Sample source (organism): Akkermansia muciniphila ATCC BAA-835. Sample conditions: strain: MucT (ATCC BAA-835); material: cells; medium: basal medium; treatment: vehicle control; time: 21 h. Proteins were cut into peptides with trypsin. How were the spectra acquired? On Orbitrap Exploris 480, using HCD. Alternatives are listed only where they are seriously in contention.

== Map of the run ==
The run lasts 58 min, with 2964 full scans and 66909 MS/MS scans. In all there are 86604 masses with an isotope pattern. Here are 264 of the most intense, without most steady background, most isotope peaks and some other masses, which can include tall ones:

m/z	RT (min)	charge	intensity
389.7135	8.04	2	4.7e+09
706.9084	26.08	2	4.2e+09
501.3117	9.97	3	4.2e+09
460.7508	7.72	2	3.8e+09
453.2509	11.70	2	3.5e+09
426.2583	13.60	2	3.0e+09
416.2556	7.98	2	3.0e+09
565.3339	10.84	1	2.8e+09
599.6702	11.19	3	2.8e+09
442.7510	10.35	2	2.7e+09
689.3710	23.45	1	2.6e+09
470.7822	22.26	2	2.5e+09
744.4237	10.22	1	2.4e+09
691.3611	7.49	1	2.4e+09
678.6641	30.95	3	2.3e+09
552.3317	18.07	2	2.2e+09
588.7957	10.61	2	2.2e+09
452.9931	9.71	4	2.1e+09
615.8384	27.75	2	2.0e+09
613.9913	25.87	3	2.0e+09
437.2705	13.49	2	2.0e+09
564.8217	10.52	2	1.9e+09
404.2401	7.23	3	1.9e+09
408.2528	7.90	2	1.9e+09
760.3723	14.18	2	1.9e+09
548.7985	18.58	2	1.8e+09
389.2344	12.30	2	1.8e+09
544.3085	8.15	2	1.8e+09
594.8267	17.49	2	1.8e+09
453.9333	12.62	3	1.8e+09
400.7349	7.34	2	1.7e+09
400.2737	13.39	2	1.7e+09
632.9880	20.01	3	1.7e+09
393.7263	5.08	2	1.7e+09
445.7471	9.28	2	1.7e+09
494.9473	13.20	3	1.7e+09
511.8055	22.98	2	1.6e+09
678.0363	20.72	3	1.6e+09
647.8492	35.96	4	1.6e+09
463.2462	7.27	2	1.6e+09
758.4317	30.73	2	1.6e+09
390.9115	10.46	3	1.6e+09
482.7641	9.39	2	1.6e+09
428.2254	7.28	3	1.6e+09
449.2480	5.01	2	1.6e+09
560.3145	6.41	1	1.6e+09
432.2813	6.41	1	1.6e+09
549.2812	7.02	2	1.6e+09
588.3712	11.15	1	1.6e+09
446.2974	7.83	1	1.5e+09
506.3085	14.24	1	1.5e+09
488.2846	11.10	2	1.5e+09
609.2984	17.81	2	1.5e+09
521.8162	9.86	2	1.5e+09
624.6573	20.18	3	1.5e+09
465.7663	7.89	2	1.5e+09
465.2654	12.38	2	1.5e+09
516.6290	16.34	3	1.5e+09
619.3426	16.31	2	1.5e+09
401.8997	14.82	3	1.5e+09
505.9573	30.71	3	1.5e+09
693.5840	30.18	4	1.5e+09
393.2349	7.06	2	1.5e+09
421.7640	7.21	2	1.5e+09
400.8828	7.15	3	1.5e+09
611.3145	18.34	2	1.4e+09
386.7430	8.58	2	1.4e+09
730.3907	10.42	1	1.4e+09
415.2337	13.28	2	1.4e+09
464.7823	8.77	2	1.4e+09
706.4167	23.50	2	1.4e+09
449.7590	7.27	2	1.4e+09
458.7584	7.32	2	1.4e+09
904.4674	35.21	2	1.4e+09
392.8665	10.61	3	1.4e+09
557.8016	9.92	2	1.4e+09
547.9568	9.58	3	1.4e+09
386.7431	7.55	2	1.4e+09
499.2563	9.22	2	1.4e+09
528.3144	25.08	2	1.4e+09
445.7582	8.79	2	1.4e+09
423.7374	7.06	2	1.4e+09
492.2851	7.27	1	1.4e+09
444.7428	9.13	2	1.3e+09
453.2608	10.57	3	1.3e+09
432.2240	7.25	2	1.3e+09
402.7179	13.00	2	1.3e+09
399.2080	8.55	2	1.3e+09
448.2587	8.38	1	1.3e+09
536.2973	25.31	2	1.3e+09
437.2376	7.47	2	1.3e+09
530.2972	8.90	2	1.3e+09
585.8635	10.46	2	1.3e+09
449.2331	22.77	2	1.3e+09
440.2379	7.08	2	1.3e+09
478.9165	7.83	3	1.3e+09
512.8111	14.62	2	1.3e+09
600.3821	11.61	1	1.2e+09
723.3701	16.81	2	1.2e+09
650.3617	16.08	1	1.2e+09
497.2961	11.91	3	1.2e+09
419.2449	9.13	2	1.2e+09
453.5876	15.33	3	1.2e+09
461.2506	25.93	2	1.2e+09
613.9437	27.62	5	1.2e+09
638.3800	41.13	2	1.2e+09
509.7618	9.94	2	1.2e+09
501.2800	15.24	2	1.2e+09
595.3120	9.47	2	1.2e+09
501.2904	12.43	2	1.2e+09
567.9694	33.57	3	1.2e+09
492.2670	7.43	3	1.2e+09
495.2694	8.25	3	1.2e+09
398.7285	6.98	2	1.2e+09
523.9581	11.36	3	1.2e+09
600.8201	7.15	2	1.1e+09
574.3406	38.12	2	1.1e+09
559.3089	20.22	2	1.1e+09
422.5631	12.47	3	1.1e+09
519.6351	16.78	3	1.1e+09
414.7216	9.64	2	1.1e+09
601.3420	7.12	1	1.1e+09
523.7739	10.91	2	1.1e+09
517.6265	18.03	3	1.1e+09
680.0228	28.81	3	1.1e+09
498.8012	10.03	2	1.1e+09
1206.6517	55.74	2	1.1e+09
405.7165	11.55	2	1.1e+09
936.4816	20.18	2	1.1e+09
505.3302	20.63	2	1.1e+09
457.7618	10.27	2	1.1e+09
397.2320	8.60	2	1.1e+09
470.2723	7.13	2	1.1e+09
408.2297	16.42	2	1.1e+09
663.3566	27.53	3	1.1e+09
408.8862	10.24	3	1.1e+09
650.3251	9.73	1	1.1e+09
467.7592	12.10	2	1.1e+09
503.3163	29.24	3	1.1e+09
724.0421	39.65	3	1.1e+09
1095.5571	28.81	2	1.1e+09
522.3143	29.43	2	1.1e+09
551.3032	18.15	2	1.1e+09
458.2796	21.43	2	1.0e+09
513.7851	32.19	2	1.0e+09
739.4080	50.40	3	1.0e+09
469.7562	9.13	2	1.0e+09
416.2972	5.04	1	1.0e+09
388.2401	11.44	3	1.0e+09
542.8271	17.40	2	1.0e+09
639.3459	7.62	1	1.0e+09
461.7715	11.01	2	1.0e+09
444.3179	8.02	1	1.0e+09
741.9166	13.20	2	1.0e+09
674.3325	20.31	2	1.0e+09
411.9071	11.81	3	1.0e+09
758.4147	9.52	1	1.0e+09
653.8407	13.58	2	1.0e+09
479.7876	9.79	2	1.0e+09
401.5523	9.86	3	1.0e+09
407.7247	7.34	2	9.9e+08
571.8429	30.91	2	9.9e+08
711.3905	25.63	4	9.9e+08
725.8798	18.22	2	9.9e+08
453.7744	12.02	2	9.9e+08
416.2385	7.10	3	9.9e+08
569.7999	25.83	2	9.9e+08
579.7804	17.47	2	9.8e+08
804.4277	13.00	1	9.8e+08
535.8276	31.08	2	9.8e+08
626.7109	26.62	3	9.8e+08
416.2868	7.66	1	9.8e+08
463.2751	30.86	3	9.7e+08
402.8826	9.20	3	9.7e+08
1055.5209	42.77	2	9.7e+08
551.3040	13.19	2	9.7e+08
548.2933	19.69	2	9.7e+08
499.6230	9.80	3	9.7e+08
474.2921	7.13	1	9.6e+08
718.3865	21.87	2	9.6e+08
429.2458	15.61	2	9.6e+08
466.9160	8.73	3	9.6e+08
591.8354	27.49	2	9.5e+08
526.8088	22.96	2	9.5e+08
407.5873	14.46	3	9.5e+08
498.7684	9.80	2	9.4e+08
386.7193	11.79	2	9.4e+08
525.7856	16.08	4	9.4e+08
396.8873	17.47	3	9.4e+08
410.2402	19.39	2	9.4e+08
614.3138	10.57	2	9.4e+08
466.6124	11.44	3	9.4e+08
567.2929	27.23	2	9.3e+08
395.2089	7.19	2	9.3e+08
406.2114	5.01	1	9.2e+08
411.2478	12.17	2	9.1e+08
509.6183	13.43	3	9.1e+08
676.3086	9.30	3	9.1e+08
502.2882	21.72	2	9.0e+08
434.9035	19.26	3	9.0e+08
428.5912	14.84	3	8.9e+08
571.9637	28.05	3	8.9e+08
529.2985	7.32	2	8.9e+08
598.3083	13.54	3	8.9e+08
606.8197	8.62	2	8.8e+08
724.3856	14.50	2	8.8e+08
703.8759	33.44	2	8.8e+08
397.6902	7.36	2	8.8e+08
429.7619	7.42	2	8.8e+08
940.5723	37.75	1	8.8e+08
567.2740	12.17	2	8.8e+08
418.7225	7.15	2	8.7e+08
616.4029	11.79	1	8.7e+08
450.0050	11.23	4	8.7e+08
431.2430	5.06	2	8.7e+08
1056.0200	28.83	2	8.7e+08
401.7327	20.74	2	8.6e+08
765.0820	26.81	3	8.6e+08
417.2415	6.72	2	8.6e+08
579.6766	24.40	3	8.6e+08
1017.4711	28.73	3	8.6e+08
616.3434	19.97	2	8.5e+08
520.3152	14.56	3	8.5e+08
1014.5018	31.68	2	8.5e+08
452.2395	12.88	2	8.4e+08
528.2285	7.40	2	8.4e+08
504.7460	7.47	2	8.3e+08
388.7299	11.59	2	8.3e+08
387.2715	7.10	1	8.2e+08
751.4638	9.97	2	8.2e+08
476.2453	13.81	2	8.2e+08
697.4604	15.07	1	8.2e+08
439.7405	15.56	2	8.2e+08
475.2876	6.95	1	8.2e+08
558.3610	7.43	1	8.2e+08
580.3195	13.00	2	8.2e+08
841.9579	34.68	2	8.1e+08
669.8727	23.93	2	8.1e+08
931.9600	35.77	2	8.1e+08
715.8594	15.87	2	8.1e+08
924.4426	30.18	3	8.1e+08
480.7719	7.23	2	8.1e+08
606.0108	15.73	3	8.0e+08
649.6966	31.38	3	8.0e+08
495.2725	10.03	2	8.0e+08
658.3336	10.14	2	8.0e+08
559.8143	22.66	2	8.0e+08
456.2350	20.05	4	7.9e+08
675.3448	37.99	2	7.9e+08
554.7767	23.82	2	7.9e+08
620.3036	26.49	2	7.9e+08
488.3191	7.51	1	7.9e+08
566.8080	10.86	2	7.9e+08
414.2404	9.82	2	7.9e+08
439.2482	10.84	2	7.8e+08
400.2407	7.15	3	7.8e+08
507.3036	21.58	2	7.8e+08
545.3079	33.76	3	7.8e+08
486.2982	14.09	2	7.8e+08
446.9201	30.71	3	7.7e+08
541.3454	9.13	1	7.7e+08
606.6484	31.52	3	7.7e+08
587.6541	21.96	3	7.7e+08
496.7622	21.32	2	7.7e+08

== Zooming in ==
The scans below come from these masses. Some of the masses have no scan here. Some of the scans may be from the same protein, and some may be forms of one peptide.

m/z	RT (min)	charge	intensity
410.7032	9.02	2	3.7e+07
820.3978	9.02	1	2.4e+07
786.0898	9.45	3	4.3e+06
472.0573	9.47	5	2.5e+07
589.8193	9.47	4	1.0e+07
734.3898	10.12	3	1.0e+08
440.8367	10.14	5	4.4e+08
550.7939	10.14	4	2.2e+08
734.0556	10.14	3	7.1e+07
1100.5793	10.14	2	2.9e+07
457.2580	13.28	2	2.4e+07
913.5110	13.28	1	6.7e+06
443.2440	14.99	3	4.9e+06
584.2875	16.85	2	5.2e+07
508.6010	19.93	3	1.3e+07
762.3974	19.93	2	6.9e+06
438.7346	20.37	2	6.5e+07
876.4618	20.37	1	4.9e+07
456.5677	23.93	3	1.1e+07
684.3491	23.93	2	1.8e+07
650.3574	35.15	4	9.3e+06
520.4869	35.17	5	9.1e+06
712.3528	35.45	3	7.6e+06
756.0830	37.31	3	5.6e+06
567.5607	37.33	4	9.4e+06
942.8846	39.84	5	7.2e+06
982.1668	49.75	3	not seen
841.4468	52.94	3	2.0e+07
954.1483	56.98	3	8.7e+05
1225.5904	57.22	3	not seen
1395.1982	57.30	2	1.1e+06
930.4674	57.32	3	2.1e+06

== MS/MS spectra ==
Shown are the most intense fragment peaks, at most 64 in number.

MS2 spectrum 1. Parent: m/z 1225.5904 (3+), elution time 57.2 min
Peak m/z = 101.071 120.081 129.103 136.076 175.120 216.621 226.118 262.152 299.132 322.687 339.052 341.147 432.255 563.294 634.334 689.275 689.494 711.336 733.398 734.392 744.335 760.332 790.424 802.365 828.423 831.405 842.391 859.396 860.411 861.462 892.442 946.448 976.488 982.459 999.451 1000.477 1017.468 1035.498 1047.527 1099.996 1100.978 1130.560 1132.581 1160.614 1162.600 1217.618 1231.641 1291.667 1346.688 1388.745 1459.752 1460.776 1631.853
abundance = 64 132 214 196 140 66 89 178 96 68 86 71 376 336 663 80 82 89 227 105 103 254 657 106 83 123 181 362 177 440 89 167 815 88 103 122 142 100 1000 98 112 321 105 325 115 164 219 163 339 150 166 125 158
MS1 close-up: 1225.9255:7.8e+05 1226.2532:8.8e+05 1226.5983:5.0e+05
Peak labels:
- y1, 175.120
- y2, 262.152
- y4, 432.255
- y5, 563.294
- y6, 634.334
- y7, 733.398
- y8, 790.424
- y9, 861.462
- y10, 976.488
- y11, 1047.527
- y12, 1160.614
- y13, 1231.641
- y14, 1346.688
- y15, 1459.752
- y17, 1631.853
- b8, 760.332
- b9, 859.396
- b10, 946.448
- b11, 1017.468
- b12, 1130.560
- b11-H2O, 999.451
- a9, 831.405
- int GPA, 226.118
- Imm-F, 120.081
- Imm-Y, 136.076
What it could be:
* VAESGMNAVSAISGCGPAYMFTALDALADAGVAMGLSR | probable

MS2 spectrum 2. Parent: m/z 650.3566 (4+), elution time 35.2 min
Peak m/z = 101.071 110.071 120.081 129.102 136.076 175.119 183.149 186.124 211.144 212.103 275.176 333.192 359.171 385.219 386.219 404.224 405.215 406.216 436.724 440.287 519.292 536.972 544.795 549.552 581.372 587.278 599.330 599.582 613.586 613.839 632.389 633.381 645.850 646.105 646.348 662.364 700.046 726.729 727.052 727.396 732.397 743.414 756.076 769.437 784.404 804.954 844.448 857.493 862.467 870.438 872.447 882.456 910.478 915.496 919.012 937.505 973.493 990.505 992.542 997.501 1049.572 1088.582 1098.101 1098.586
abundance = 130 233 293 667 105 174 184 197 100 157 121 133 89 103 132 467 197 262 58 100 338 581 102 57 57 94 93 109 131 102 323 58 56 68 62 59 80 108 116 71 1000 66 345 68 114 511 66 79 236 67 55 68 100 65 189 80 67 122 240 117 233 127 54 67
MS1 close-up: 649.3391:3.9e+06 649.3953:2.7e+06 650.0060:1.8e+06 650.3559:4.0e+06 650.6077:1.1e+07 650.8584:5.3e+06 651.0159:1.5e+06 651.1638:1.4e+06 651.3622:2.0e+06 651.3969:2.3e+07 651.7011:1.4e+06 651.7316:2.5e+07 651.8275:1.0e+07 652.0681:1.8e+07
Peak labels:
- y1, 175.119
- y4, 519.292
- y6, 769.437
- y6 2+, 385.219
- y7, 872.447
- y7 2+, 436.724
- y8, 973.493
- y14 2+, 804.954
- y14 3+, 536.972
- y15 2+, 862.467
- y16 2+, 919.012
- y17 2+, 992.542
- y18 2+, 1049.572
- y18 3+, 700.046
- y19 2+, 1098.101
- y20 3+, 756.076
- y21 4+, 599.330
- y22 4+, 613.586
- b3, 333.192
- b4, 404.224
- b9, 990.505
- b17 2+, 915.496
- b4-H2O, 386.219
- parent-H2O 4+, 645.850
- parent-NH3 4+, 646.105
- int GK, 186.124
- int PN, 212.103
- int PNF, 359.171
- int PNFLD, 587.278
- Imm-H, 110.071
- Imm-F, 120.081
- y21 4+ isotope, 599.582
- y22 4+ isotope, 613.839
What it could be:
* FGKAPNFLDPVRGLLTCHIDTKR | confident

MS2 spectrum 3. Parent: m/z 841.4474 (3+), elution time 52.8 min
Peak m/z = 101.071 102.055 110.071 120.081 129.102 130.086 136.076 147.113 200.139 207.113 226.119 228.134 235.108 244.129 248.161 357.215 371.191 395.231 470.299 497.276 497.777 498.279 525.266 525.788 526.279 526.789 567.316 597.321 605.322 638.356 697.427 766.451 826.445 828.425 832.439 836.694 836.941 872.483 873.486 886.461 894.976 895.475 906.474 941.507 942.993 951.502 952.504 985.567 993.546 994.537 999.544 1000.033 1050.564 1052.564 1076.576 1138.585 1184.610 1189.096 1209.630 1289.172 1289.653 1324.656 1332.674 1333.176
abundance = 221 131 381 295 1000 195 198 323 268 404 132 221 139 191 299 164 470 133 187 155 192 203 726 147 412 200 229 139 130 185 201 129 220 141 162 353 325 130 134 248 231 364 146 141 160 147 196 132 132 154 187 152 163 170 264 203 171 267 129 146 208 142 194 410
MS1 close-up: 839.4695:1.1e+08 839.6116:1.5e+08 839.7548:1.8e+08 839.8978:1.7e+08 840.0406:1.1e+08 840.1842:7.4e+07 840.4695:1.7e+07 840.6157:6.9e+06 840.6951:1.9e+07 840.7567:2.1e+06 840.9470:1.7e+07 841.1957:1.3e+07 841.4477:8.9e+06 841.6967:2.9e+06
Peak labels:
- y4, 371.191
- y6, 525.266
- y7, 638.356
- b2, 235.108
- b15 2+, 886.461
- b16 2+, 942.993
- b17 2+, 999.544
- b19 2+, 1076.576
- y22-NH3 2+, 1209.630
- a2, 207.113
- Imm-Q, 101.071
- Imm-E, 102.055
- Imm-H, 110.071
- Imm-F, 120.081
What it could be:
* SFQQTGEMTLHILR[+0.9840]QLLPGPPSA | unlikely
* SFQQ[+0.9840]TGEMTLHILRQLLPGPPSA | unlikely
* SFQ[+0.9840]QTGEMTLHILRQLLPGPPSA | unlikely
* SFQQTGEMTLHILRQ[+0.9840]LLPGPPSA | unlikely
The peaks do not settle the modification site.

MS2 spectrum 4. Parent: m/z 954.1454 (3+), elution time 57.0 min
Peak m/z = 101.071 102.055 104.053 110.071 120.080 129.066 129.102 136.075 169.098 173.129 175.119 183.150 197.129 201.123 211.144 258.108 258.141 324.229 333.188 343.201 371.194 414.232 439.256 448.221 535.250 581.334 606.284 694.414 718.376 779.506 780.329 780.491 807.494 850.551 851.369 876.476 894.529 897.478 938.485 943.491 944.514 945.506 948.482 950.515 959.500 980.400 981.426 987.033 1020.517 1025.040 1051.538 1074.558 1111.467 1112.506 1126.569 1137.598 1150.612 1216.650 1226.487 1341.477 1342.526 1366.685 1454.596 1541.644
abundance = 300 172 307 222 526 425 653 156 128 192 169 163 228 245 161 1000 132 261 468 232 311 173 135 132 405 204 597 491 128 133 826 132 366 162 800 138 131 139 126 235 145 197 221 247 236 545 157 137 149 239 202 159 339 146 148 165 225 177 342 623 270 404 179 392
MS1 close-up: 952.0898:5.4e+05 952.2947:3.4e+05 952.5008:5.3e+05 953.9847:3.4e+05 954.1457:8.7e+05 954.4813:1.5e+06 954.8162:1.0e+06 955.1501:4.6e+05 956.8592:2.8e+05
Peak labels:
- y1, 175.119
- y3, 333.188
- y4, 448.221
- y5, 535.250
- y6, 606.284
- y7, 780.329
- y8, 851.369
- y9, 980.400
- y10, 1111.467
- y11, 1226.487
- y13, 1454.596
- y14, 1541.644
- y26 2+, 1366.685
- b2, 129.066
- b3, 258.108
- b4, 371.194
- b6, 581.334
- b7, 694.414
- b8, 807.494
- b9, 894.529
- a2, 101.071
- a4, 343.201
- a8, 779.506
- parent-NH3 3+, 948.482
- int IS-CO, 173.129
- int LP-CO, 183.150
- int IS, 201.123
- int LP, 211.144
- int LPL, 324.229
- Imm-E, 102.055
- Imm-M, 104.053
What it could be:
* GAELPLLISIAAAVSLDDMEAC[+71.0371]ASDGTR | probable

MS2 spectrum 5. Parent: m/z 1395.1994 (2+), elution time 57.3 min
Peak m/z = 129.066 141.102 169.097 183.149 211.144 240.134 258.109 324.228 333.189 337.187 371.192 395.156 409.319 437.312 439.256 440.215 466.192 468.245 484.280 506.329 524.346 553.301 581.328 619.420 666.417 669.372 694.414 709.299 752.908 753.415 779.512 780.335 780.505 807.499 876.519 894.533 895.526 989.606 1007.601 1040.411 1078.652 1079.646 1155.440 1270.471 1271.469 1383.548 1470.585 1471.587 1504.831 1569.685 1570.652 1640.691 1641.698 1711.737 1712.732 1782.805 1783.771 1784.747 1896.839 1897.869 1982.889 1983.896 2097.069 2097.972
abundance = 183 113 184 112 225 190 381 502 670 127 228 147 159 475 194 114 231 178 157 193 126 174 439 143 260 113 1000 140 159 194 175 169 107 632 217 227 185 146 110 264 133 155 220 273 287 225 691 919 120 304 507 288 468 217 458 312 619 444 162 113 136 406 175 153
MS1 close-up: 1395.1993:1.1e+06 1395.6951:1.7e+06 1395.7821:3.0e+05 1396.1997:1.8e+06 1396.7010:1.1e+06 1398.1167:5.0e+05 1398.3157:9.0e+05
Compared with scan 4, this peptide measures about 71.03 Da lighter. The peaks in common include scan 4's b2, b3, b4, b6, b7, b8, b9 and y3. Shifted by that mass: scan 4's y7 to 709.299, y8 to 780.335, y11 to 1155.440, y13 to 1383.548, y14 to 1470.585.
Peak labels:
- y3, 333.189
- y7, 709.299
- y8, 780.335
- y10, 1040.411
- y11, 1155.440
- y12, 1270.471
- y13, 1383.548
- y14, 1470.585
- y16, 1640.691
- y17, 1711.737
- y20, 1982.889
- b2, 129.066
- b3, 258.109
- b4, 371.192
- b5, 468.245
- b6, 581.328
- b7, 694.414
- b8, 807.499
- b9, 894.533
- b11, 1078.652
- b9-H2O, 876.519
- b10-H2O, 989.606
- a7, 666.417
- int LP-CO, 183.149
- int LP, 211.144
- int LPL, 324.228
- int LPLL, 437.312
- int PLLIS, 524.346
- b11 isotope, 1079.646
- y12 isotope, 1271.469
- y14 isotope, 1471.587
- y16 isotope, 1641.698
What it could be:
* GAELPLLISIAAAVSLDDMEACASDGTR | probable

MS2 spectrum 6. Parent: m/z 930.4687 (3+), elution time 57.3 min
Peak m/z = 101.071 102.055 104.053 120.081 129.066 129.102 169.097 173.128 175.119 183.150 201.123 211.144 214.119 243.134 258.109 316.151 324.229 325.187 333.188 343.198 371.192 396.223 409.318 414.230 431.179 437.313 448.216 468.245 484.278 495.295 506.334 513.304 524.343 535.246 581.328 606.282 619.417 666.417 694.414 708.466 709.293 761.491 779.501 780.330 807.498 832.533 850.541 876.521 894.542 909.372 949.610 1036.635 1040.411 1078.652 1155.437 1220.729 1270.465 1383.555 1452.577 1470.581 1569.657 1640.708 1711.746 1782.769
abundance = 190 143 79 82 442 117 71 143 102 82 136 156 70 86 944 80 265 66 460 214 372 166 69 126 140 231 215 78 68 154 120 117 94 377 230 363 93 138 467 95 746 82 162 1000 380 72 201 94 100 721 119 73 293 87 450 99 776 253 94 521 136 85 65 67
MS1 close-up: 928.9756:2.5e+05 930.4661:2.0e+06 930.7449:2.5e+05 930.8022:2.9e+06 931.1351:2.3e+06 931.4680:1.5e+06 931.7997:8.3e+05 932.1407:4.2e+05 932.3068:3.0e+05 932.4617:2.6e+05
The same neutral mass as scan 5, in a different charge state and at about the same time. Shared peaks include that scan's y3, y7, y8, y10, y11, y12, y13 and y14.
Peak labels:
- y1, 175.119
- y3, 333.188
- y4, 448.216
- y5, 535.246
- y6, 606.282
- y7, 709.293
- y8, 780.330
- y9, 909.372
- y10, 1040.411
- y11, 1155.437
- y12, 1270.465
- y13, 1383.555
- y14, 1470.581
- y15, 1569.657
- y18, 1782.769
- b2, 129.066
- b3, 258.109
- b4, 371.192
- b5, 468.245
- b6, 581.328
- b7, 694.414
- b8, 807.498
- b11, 1078.652
- b13, 1220.729
- y14-H2O, 1452.577
- b9-H2O, 876.521
- a2, 101.071
- a4, 343.198
- a7, 666.417
- a8, 779.501
- int IS-CO, 173.128
- int LP-CO, 183.150
- int IS, 201.123
- int LP, 211.144
- int AAA, 214.119
- int EL, 243.134
- int SLD, 316.151
- int LPL, 324.229
- int SLDD, 431.179
- int LPLL, 437.313
- int PLLIS, 524.343
- Imm-E, 102.055
- Imm-M, 104.053
What it could be:
* GAELPLLISIAAAVSLDDMEACASDGTR | probable

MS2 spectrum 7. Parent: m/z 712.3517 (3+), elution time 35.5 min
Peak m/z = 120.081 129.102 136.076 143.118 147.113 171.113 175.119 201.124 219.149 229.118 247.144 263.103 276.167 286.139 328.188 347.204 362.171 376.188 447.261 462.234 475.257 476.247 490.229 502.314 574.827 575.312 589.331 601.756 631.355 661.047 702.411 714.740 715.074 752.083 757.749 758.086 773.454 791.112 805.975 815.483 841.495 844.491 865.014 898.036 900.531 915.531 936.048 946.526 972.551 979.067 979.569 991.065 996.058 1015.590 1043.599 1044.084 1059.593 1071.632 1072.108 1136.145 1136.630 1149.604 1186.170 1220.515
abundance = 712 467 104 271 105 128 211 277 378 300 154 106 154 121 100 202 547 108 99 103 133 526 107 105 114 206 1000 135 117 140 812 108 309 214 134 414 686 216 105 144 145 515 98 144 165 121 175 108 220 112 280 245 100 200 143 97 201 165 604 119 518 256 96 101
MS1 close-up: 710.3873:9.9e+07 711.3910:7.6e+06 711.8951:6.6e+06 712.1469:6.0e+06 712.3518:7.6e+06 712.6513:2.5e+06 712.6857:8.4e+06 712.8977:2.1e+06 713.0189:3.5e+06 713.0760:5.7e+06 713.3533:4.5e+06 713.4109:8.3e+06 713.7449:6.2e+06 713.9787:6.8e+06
Peak labels:
- y1, 175.119
- y3, 347.204
- y4, 476.247
- y5, 589.331
- y6, 702.411
- y7, 773.454
- y8, 844.491
- y9, 915.531
- y10, 972.551
- b2, 171.113
- b3, 286.139
- b5, 490.229
- b14, 1220.515
- a2, 143.118
- a5, 462.234
- Imm-F, 120.081
What it could be:
* GIDGFTGANDGASGAAAILETAR | confident
Likely co-fragmented peptide: VFDLVEGGASAASLREKVSLLAEKAQR/4 at m/z 711.90, with b2 247.144, b3 362.171, b4 475.257, y5 631.355, y9 1015.590

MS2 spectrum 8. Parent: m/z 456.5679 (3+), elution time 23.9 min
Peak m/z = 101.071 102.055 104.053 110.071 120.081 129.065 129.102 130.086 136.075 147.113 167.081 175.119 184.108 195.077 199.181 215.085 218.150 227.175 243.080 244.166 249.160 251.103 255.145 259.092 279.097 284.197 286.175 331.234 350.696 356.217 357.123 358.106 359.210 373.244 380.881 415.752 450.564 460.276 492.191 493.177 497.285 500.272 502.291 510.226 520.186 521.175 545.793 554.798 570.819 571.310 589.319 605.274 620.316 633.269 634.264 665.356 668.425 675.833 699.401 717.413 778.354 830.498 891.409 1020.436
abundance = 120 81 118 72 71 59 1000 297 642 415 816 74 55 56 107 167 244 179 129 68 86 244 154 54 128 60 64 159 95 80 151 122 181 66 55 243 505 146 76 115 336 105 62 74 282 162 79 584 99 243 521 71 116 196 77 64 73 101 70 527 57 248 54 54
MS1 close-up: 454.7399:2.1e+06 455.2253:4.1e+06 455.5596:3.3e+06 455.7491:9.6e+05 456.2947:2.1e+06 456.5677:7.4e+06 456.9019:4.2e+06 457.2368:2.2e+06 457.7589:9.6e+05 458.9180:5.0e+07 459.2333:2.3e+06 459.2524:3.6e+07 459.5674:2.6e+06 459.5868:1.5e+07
Peak labels:
- y1, 147.113
- y2, 218.150
- y3, 331.234
- y4, 460.276
- y5, 589.319
- y6, 717.413
- y6 2+, 359.210
- y7, 830.498
- y7 2+, 415.752
- y8 2+, 497.285
- y9 2+, 554.798
- y10 2+, 620.316
- y1-H2O, 129.102
- y1-NH3, 130.086
- y5-H2O, 571.310
- y6-H2O, 699.401
- y6-NH3 2+, 350.696
- y9-H2O 2+, 545.793
- b2-NH3, 243.080
- b3-H2O, 357.123
- b3-NH3, 358.106
- b4-H2O, 520.186
- b4-NH3, 521.175
- b5-H2O, 633.269
- b8-NH3, 1020.436
- b8-H2O 2+, 510.226
- a1, 101.071
- parent-H2O 3+, 450.564
- int DY-CO, 251.103
- int EE, 259.092
- int DY, 279.097
- int LKEE, 500.272
- Imm-E, 102.055
- Imm-M, 104.053
- Imm-Y, 136.075
What it could be:
* QMDYLKEELAK | confident

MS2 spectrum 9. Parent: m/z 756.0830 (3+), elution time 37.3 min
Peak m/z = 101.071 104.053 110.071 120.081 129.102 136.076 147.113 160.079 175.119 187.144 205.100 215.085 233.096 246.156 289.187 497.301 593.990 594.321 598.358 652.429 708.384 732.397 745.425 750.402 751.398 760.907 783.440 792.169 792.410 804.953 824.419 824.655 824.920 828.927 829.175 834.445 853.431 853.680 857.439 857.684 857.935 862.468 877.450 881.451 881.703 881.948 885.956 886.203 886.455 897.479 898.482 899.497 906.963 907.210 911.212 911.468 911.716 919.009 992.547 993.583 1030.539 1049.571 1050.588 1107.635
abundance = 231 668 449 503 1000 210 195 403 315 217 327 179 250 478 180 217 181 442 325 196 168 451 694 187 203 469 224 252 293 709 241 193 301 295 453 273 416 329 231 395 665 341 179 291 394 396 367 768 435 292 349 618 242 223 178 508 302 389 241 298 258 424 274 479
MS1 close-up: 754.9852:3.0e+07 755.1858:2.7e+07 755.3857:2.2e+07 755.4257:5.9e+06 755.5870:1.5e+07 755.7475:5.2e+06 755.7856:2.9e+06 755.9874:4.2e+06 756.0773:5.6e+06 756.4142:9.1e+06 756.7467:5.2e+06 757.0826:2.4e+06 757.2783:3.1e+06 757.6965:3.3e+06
Against scan 2, this peptide measures about 332.17 Da lighter. Shared peaks include that scan's y1, y14 2+, y15 2+, y16 2+, y17 2+ and y18 2+.
Peak labels:
- y1, 175.119
- y14 2+, 804.953
- y15 2+, 862.468
- y16 2+, 919.009
- y17 2+, 992.547
- y18 2+, 1049.571
- y19 3+, 732.397
- parent-NH3 3+, 750.402
- Imm-H, 110.071
- Imm-F, 120.081
What it could be:
* APNFLDPVRGLLTCHIDTKR | probable
Likely co-fragmented peptide: KLDAAVFPGMQGGPLMHIIAAK/3 at m/z 755.75, with y1 147.113, y3 289.187, b6 598.358, b7 745.425, b9 899.497, b10 1030.539, y11 1107.635

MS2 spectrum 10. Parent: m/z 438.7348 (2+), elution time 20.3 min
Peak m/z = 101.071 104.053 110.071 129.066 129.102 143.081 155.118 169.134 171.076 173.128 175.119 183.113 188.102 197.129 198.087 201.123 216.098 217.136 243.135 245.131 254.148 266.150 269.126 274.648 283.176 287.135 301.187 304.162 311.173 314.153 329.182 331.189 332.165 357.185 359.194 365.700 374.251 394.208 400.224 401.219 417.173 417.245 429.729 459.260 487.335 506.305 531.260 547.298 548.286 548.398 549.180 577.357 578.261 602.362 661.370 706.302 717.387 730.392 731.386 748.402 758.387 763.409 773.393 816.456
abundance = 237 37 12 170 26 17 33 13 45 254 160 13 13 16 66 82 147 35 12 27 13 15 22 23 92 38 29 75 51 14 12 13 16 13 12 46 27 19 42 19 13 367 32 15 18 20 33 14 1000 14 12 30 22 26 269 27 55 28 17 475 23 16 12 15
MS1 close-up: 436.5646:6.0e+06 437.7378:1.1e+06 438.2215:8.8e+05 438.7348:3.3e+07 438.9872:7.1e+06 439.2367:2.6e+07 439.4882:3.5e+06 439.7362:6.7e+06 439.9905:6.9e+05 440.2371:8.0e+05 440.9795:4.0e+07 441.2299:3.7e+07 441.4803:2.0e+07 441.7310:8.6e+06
Peak labels:
- y1, 175.119
- y2, 304.162
- y3, 417.245
- y4, 548.286
- y4 2+, 274.648
- y5, 661.370
- y5 2+, 331.189
- y6, 748.402
- b2, 129.066
- b3, 216.098
- b4, 329.182
- y2-NH3, 287.135
- y4-NH3, 531.260
- y6-H2O, 730.392
- y6-H2O 2+, 365.700
- y7-H2O 2+, 401.219
- b3-H2O, 198.087
- b4-H2O, 311.173
- a2, 101.071
- a3, 188.102
- a4, 301.187
- parent-H2O 2+, 429.729
- int SL-CO, 173.128
- int SL-H2O, 183.113
- int SL, 201.123
- int LM-CO, 217.136
- int LE, 243.135
- int LM, 245.131
- int SLM-H2O, 314.153
- int SLM, 332.165
- Imm-M, 104.053
What it could be:
* GASLMLER | confident
Likely co-fragmented peptide: QLTHDAGLTVDDIAKR/4 at m/z 438.99, with y3 374.251, y4 487.335, y5 602.362, y6 717.387, y7 816.456

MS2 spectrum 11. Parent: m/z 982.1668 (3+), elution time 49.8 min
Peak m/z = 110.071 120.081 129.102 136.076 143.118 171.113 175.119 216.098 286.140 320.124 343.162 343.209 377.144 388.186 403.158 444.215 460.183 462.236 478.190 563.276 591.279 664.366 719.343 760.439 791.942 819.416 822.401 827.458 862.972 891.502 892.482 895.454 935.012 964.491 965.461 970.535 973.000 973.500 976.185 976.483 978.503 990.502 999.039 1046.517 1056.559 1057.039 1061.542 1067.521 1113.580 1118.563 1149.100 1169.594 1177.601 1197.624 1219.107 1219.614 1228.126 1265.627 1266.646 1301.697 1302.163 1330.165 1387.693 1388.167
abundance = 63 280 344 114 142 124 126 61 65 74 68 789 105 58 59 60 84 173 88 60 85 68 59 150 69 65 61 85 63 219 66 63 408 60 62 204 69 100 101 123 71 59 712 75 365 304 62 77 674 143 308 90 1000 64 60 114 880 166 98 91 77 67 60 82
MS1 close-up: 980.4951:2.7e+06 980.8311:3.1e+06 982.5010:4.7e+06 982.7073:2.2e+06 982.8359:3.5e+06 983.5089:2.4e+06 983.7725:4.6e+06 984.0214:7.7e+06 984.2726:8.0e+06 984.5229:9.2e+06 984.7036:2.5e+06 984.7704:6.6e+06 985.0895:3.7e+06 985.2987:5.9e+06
Against scan 7, the neutral mass is about 809.45 Da heavier. Shared peaks include scan 7's b2, b3 and y1.
Peak labels:
- y1, 175.119
- y3, 343.209
- y15 2+, 791.942
- y16 2+, 827.458
- y17 2+, 862.972
- y18 2+, 891.502
- y19 2+, 935.012
- y20 2+, 970.535
- y21 2+, 999.039
- y22 2+, 1056.559
- y23 2+, 1113.580
- y24 2+, 1149.100
- y25 2+, 1177.601
- y26 2+, 1228.126
- y28 2+, 1330.165
- y29 2+, 1387.693
- b2, 171.113
- b3, 286.140
- b4, 343.162
- b6, 591.279
- b8, 719.343
- y26-H2O 2+, 1219.107
- y26-NH3 2+, 1219.614
- a2, 143.118
- parent-NH3 3+, 976.483
- int GAS, 216.098
- int DGF, 320.124
- Imm-F, 120.081
What it could be:
* GIDGFTGANDGASGAAAILETARILSGDPAR | confident

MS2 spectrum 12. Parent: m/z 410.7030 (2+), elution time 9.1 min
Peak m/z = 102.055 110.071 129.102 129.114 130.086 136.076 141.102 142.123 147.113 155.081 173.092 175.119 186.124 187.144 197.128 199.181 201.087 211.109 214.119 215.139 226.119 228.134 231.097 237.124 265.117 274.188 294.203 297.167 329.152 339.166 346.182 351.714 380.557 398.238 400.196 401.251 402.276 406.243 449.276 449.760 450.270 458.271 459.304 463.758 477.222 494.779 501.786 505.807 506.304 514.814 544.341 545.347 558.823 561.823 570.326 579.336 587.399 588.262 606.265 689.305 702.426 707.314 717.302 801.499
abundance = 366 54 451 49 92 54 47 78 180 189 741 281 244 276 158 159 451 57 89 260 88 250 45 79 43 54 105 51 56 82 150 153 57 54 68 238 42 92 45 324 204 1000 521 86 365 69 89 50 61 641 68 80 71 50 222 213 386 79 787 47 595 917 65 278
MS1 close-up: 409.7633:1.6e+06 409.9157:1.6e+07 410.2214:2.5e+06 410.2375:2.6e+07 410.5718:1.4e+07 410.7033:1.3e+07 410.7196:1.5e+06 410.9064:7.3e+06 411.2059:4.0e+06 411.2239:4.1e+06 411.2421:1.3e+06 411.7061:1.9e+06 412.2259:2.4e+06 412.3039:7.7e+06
Peak labels:
- y1, 175.119
- y3, 346.182
- y4, 477.222
- y5, 606.265
- y6, 707.314
- b2, 215.139
- y3-NH3, 329.152
- y6-H2O, 689.305
- b2-H2O, 197.128
- a2, 187.144
- Imm-E, 102.055
- Imm-R, 129.114
What it could be:
* ITEMGNR | confident

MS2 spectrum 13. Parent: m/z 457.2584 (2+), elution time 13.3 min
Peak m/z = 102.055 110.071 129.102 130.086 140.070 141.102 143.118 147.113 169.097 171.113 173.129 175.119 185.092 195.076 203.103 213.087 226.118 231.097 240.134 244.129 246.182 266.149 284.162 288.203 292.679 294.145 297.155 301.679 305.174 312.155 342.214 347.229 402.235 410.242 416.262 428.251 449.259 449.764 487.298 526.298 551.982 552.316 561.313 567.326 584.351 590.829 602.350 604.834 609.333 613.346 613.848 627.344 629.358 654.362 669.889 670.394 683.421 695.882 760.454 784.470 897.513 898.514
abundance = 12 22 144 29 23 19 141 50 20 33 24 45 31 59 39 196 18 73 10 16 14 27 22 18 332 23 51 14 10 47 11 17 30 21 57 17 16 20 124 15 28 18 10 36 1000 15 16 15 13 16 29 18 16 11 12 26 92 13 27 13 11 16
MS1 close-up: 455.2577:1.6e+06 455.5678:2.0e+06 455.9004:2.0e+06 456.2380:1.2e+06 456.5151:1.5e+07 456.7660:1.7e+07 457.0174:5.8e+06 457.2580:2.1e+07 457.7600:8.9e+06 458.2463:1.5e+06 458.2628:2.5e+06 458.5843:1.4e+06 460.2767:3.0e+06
Peak labels:
- y1, 175.119
- y2, 288.203
- y3, 416.262
- y4, 487.298
- y5, 584.351
- y5 2+, 292.679
- y6, 683.421
- y6 2+, 342.214
- y7, 784.470
- b2, 231.097
- y5-NH3, 567.326
- y5-NH3 2+, 284.162
- b2-H2O, 213.087
- b3-H2O, 312.155
- a1, 102.055
- a2, 203.103
- int PA-CO, 141.102
- int PA, 169.097
- int PAQ, 297.155
- int PAQI, 410.242
What it could be:
* ETVPAQIR | confident

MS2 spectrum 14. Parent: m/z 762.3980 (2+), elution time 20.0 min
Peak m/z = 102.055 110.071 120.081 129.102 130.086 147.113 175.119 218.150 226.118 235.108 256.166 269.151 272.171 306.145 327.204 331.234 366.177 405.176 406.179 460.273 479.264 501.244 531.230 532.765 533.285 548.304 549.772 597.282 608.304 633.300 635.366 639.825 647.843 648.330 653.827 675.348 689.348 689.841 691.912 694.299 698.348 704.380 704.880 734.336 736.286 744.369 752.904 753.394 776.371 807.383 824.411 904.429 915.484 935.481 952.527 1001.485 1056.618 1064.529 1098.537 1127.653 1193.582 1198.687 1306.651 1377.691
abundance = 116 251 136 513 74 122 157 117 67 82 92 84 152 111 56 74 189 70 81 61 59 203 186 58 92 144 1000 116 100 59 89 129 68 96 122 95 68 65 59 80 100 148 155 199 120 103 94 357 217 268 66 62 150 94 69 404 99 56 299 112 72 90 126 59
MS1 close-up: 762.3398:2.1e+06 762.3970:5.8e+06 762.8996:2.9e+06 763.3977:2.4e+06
Relative to scan 8, the neutral mass is about 156.10 Da heavier. The peaks in common include that scan's y1, y2, y3 and y4.
Peak labels:
- y1, 147.113
- y2, 218.150
- y3, 331.234
- y4, 460.273
- b4, 531.230
- b5, 694.299
- b6, 807.383
- b7, 935.481
- b8, 1064.529
- b8 2+, 532.765
- b9, 1193.582
- b9 2+, 597.282
- b10, 1306.651
- b10 2+, 653.827
- b11, 1377.691
- b11 2+, 689.348
- y1-H2O, 129.102
- y1-NH3, 130.086
- y11-H2O 2+, 675.348
- parent-H2O 2+, 753.394
- Imm-E, 102.055
What it could be:
* RQMDYLKEELAK | confident

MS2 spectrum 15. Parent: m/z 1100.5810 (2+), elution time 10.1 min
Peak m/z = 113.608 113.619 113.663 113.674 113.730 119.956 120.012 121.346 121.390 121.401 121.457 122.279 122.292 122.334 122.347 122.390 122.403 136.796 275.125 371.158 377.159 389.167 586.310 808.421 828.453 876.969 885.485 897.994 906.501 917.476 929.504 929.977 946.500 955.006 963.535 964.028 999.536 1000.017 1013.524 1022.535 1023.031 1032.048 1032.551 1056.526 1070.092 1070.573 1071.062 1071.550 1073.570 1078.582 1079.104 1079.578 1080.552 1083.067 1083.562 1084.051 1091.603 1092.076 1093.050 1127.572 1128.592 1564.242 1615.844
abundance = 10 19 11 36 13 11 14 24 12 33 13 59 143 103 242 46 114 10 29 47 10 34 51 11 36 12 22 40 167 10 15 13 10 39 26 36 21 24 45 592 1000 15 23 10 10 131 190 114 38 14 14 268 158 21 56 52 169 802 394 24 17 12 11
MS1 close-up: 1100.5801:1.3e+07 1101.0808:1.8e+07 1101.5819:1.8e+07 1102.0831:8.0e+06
Peak labels:
- y4, 586.310
- y8, 1073.570
- y15 2+, 906.501
- y17 2+, 1032.048
- b2, 275.125
- b3, 389.167
- b10, 1127.572
- b17 2+, 1013.524
- y15-NH3 2+, 897.994
- y16-NH3 2+, 955.006
- b3-H2O, 371.158
- parent-NH3 2+, 1092.076
- y17 2+ isotope, 1032.551
What it could be:
* HHNPPPPPPRPPHRPQWR | probable

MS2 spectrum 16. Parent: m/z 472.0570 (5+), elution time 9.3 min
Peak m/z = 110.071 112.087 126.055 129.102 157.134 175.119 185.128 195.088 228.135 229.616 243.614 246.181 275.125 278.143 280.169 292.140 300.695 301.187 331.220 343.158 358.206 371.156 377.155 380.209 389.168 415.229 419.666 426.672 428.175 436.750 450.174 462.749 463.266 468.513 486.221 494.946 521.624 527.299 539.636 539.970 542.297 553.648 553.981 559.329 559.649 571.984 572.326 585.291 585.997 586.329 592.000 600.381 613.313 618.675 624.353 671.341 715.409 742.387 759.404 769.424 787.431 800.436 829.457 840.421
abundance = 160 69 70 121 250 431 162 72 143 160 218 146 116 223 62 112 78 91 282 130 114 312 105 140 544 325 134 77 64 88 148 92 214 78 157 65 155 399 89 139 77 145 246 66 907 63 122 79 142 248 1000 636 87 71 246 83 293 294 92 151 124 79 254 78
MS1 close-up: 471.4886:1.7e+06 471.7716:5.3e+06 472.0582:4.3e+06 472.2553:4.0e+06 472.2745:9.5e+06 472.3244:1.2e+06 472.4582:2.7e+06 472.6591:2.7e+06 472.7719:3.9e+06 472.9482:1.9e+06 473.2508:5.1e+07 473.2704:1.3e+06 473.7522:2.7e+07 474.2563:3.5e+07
Peak labels:
- y1, 175.119
- y2, 331.220
- y11 3+, 494.946
- y12 3+, 527.299
- y13 3+, 559.649
- y14 3+, 592.000
- y15 3+, 624.353
- b2, 275.125
- b3, 389.168
- b3 2+, 195.088
- b4, 486.221
- b4 2+, 243.614
- b5 2+, 292.140
- b3-H2O, 371.156
- Imm-H, 110.071
- Imm-R-NH3, 112.087
What it could be:
* HHNPPPPPPRPPHRPQWRR | confident

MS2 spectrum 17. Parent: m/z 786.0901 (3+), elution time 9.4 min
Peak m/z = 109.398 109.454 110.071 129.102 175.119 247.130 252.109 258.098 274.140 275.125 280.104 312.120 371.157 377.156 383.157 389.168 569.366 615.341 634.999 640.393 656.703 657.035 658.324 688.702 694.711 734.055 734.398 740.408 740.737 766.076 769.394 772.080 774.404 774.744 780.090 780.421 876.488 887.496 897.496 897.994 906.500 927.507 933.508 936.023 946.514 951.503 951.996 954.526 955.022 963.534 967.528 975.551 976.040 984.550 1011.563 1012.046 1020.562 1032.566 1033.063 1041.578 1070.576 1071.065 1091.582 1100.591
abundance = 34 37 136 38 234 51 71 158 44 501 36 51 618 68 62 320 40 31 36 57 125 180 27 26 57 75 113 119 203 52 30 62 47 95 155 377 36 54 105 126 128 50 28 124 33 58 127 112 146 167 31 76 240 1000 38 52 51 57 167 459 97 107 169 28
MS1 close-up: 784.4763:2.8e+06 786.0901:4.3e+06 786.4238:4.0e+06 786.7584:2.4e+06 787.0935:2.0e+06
The same neutral mass as scan 16, at another charge and at about the same time. Recurring here: that scan's b2, b3 and y1.
Peak labels:
- y1, 175.119
- y9 2+, 615.341
- y14 2+, 887.496
- y15 2+, 936.023
- y16 2+, 984.550
- y16 3+, 656.703
- y17 2+, 1041.578
- y18 3+, 740.408
- b2, 275.125
- b3, 389.168
- b18 2+, 1091.582
- y15-NH3 2+, 927.507
- y16-NH3 2+, 976.040
- y17-NH3 2+, 1033.063
- b3-H2O, 371.157
- a2, 247.130
- parent-H2O 3+, 780.090
- parent-NH3 3+, 780.421
- int HN, 252.109
- Imm-H, 110.071
- y16 3+ isotope, 657.035
- y18 3+ isotope, 740.737
What it could be:
* HHNPPPPPPRPPHRPQWRR | probable

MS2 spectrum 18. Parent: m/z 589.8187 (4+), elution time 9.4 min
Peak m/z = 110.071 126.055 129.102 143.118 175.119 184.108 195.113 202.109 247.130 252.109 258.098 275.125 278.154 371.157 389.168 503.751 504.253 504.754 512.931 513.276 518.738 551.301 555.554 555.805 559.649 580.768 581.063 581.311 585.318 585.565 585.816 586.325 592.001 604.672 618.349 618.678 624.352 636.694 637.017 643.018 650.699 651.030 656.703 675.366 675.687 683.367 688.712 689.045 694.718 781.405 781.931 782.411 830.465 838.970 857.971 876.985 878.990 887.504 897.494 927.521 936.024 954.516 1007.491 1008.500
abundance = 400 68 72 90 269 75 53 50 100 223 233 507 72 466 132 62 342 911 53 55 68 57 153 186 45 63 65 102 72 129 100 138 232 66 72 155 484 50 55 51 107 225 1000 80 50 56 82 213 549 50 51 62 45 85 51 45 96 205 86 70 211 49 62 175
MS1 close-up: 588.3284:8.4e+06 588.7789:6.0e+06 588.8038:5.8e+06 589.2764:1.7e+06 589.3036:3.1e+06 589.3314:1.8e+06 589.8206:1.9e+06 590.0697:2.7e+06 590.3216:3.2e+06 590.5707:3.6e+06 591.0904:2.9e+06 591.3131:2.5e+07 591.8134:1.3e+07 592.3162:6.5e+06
Same neutral mass as scan 17, at another charge and at about the same time. The peaks in common include that scan's b2, b3, y1, y14 2+, y15 2+ and y16 3+.
Peak labels:
- y1, 175.119
- y13 2+, 838.970
- y13 3+, 559.649
- y14 2+, 887.504
- y14 3+, 592.001
- y15 2+, 936.024
- y15 3+, 624.352
- y16 3+, 656.703
- y17 3+, 694.718
- y18 4+, 555.554
- b2, 275.125
- b3, 389.168
- y12-NH3 2+, 781.931
- y13-NH3 2+, 830.465
- y14-NH3 2+, 878.990
- b3-H2O, 371.157
- a2, 247.130
- parent-H2O 4+, 585.318
- parent-NH3 4+, 585.565
- int PP, 195.113
- int HN, 252.109
- Imm-H, 110.071
- y18 4+ isotope, 555.805
- parent-NH3 4+ isotope, 585.816
What it could be:
* HHNPPPPPPRPPHRPQWRR | probable

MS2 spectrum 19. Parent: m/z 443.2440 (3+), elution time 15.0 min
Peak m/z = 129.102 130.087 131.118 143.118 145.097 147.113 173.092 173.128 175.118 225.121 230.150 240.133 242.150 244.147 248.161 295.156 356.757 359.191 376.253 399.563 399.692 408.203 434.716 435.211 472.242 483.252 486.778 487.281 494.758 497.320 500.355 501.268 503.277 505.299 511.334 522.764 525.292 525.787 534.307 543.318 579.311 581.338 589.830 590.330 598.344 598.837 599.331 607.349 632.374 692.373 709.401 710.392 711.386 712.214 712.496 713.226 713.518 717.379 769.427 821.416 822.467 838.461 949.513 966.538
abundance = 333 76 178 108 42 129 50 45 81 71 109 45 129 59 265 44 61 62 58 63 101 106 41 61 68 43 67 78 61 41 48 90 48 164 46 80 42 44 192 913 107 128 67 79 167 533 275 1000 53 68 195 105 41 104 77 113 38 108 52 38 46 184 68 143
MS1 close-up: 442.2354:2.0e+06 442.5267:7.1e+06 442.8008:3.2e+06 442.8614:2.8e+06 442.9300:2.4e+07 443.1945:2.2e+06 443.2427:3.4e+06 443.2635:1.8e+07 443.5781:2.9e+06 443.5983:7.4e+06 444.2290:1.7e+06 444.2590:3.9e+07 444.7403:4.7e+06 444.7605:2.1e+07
Peak labels:
- y1, 175.118
- y5, 632.374
- y6, 769.427
- y7 2+, 472.242
- y8 2+, 522.764
- y9 2+, 579.311
- y4-H2O, 501.268
- a2, 143.118
What it could be:
* GLLTC[+71.0371]HIDTKR | possible

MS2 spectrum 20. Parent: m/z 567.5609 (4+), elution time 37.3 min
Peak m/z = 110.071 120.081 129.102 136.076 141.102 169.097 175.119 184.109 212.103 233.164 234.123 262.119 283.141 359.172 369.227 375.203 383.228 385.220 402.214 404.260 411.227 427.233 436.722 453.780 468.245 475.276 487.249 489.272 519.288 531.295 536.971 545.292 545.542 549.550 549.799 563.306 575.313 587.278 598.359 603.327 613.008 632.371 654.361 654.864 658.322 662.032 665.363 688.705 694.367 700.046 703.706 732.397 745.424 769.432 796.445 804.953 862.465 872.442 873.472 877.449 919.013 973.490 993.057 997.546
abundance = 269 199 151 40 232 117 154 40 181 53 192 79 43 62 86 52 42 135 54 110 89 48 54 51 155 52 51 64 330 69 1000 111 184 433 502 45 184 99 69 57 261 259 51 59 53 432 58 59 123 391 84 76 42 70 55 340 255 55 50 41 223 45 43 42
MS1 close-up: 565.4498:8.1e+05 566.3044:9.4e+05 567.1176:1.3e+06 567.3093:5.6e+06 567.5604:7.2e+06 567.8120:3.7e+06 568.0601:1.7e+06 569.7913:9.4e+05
Peak labels:
- y1, 175.119
- y3, 404.260
- y4, 519.288
- y5, 632.371
- y6, 769.432
- y6 2+, 385.220
- y7, 872.442
- y7 2+, 436.722
- y8, 973.490
- y8 2+, 487.249
- y14 2+, 804.953
- y14 3+, 536.971
- y15 2+, 862.465
- y15 3+, 575.313
- y16 2+, 919.013
- y16 3+, 613.008
- y17 3+, 662.032
- y18 3+, 700.046
- y19 3+, 732.397
- y19 4+, 549.550
- b2, 169.097
- b3, 283.141
- b6, 658.322
- y14-NH3 2+, 796.445
- a2, 141.102
- int PN-CO, 184.109
- int PN, 212.103
- int NF-CO, 234.123
- int NF, 262.119
- int PNF, 359.172
- int NFL, 375.203
- int PNFLD, 587.278
- Imm-H, 110.071
- Imm-F, 120.081
- y19 4+ isotope, 549.799
What it could be:
* APNFLDPVRGLLTCHIDTKR picked at isotope +1 | confident

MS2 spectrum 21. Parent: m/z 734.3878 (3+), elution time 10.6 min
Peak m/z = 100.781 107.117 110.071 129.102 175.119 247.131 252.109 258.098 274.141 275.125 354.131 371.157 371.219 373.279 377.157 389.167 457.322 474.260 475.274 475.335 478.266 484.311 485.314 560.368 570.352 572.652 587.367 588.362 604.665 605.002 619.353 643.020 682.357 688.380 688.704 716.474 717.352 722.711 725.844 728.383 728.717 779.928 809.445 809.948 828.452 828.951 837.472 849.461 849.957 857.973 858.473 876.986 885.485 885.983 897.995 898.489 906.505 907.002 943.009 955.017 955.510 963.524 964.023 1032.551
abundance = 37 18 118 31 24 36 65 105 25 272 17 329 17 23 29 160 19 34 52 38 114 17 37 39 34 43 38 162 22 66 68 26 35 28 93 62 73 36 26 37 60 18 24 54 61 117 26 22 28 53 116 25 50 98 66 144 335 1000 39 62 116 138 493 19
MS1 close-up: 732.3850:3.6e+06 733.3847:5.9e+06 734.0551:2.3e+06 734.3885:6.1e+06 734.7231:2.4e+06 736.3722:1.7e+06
Peak labels:
- y1, 175.119
- y13 2+, 809.948
- y14 2+, 858.473
- y15 2+, 907.002
- y15 3+, 605.002
- y16 2+, 964.023
- y16 3+, 643.020
- y17 2+, 1032.551
- y17 3+, 688.704
- b2, 275.125
- b3, 389.167
- y14-NH3 2+, 849.957
- y15-NH3 2+, 898.489
- y16-NH3 2+, 955.510
- b3-H2O, 371.157
- a2, 247.131
- parent-H2O 3+, 728.383
- parent-NH3 3+, 728.717
- int HN, 252.109
- Imm-H, 110.071
What it could be:
* HHNPPPPPPR[+0.9840]PPHRPQWR | unlikely
* HHNPPPPPPRPPHRPQ[+0.9840]WR | unlikely
The peaks do not settle the modification site.

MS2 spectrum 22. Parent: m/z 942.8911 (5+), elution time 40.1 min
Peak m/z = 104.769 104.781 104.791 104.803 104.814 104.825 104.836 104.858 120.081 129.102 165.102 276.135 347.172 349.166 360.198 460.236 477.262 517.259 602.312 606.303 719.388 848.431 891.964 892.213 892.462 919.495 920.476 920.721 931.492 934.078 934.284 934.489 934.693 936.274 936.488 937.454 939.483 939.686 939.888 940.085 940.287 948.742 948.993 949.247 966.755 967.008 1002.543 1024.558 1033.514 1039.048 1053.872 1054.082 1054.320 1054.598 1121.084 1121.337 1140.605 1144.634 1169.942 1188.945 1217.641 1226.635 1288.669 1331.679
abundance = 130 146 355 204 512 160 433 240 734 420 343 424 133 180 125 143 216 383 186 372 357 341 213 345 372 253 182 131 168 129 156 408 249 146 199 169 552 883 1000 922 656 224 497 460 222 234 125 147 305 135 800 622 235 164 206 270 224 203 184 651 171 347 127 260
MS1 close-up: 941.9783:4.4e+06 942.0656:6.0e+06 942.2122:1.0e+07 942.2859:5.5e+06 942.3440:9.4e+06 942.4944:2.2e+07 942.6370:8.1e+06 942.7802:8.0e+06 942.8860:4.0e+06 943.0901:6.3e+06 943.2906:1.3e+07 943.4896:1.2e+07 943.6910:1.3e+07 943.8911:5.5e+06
Peak labels: none made
What it could be: unidentified

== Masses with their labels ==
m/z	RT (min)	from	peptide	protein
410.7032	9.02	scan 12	ITEMGNR	Peptidase M28 (B2ULT4)
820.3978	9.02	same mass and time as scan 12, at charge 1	ITEMGNR	Peptidase M28 (B2ULT4)
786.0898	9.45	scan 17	HHNPPPPPPRPPHRPQWRR	Uncharacterized protein (B2UQZ8)
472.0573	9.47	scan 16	HHNPPPPPPRPPHRPQWRR	Uncharacterized protein (B2UQZ8)
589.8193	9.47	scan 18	HHNPPPPPPRPPHRPQWRR	Uncharacterized protein (B2UQZ8)
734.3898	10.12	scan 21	HHNPPPPPPR[+0.9840]PPHRPQWR (only a guess)	Uncharacterized protein (B2UQZ8), if the peptide is right
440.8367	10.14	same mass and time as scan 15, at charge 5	HHNPPPPPPRPPHRPQWR	Uncharacterized protein (B2UQZ8)
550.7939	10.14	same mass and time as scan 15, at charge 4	HHNPPPPPPRPPHRPQWR	Uncharacterized protein (B2UQZ8)
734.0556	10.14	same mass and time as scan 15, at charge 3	HHNPPPPPPRPPHRPQWR	Uncharacterized protein (B2UQZ8)
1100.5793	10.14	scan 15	HHNPPPPPPRPPHRPQWR	Uncharacterized protein (B2UQZ8)
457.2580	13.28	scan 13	ETVPAQIR	Peptidase M28 (B2ULT4)
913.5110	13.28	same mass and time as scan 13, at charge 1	ETVPAQIR	Peptidase M28 (B2ULT4)
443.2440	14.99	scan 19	GLLTC[+71.0371]HIDTKR (only a guess)	Peptidase M28 (B2ULT4), if the peptide is right
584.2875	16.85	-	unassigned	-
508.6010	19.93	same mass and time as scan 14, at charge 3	RQMDYLKEELAK	Peptidase M28 (B2ULT4)
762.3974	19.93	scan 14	RQMDYLKEELAK	Peptidase M28 (B2ULT4)
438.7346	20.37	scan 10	GASLMLER	proC
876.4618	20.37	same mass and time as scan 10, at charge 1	GASLMLER	proC
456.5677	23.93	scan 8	QMDYLKEELAK	Peptidase M28 (B2ULT4)
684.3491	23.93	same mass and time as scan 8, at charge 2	QMDYLKEELAK	Peptidase M28 (B2ULT4)
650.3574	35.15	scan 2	FGKAPNFLDPVRGLLTCHIDTKR	Peptidase M28 (B2ULT4)
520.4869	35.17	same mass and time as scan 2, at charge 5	FGKAPNFLDPVRGLLTCHIDTKR	Peptidase M28 (B2ULT4)
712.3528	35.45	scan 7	GIDGFTGANDGASGAAAILETAR	Peptidase M28 (B2ULT4)
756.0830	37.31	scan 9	APNFLDPVRGLLTCHIDTKR	Peptidase M28 (B2ULT4)
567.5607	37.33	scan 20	APNFLDPVRGLLTCHIDTKR picked at isotope +1	Peptidase M28 (B2ULT4)
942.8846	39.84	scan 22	unassigned	-
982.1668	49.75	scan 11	GIDGFTGANDGASGAAAILETARILSGDPAR	Peptidase M28 (B2ULT4)
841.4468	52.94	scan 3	SFQQTGEMTLHILR[+0.9840]QLLPGPPSA (only a guess)	Peptidase M28 (B2ULT4), if the peptide is right
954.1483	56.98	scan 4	GAELPLLISIAAAVSLDDMEAC[+71.0371]ASDGTR	proC
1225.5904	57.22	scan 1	VAESGMNAVSAISGCGPAYMFTALDALADAGVAMGLSR	proC
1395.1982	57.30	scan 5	GAELPLLISIAAAVSLDDMEACASDGTR	proC
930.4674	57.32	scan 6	GAELPLLISIAAAVSLDDMEACASDGTR	proC

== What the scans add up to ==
- Scans 1, 4, 5, 6 and 10: 3 peptides of Pyrroline-5-carboxylate reductase (proC, B2UP30). These scans cover residues 86-113, 159-196 and 209-216 of its 268 residues.
- Scans 2, 7, 8, 9, 11, 12, 13, 14 and 20: 8 peptides of Peptidase M28 (Amuc_0134, B2ULT4). These scans cover residues 29-36, 53-59, 68-79 and 107-160 of its 314 residues. Scans 3 and 19 may belong here too.
- Scans 15, 16, 17 and 18: 2 peptides of Uncharacterized protein (Amuc_1057, B2UQZ8). These scans cover residues 72-90 of its 90 residues. Scan 21 may belong here too.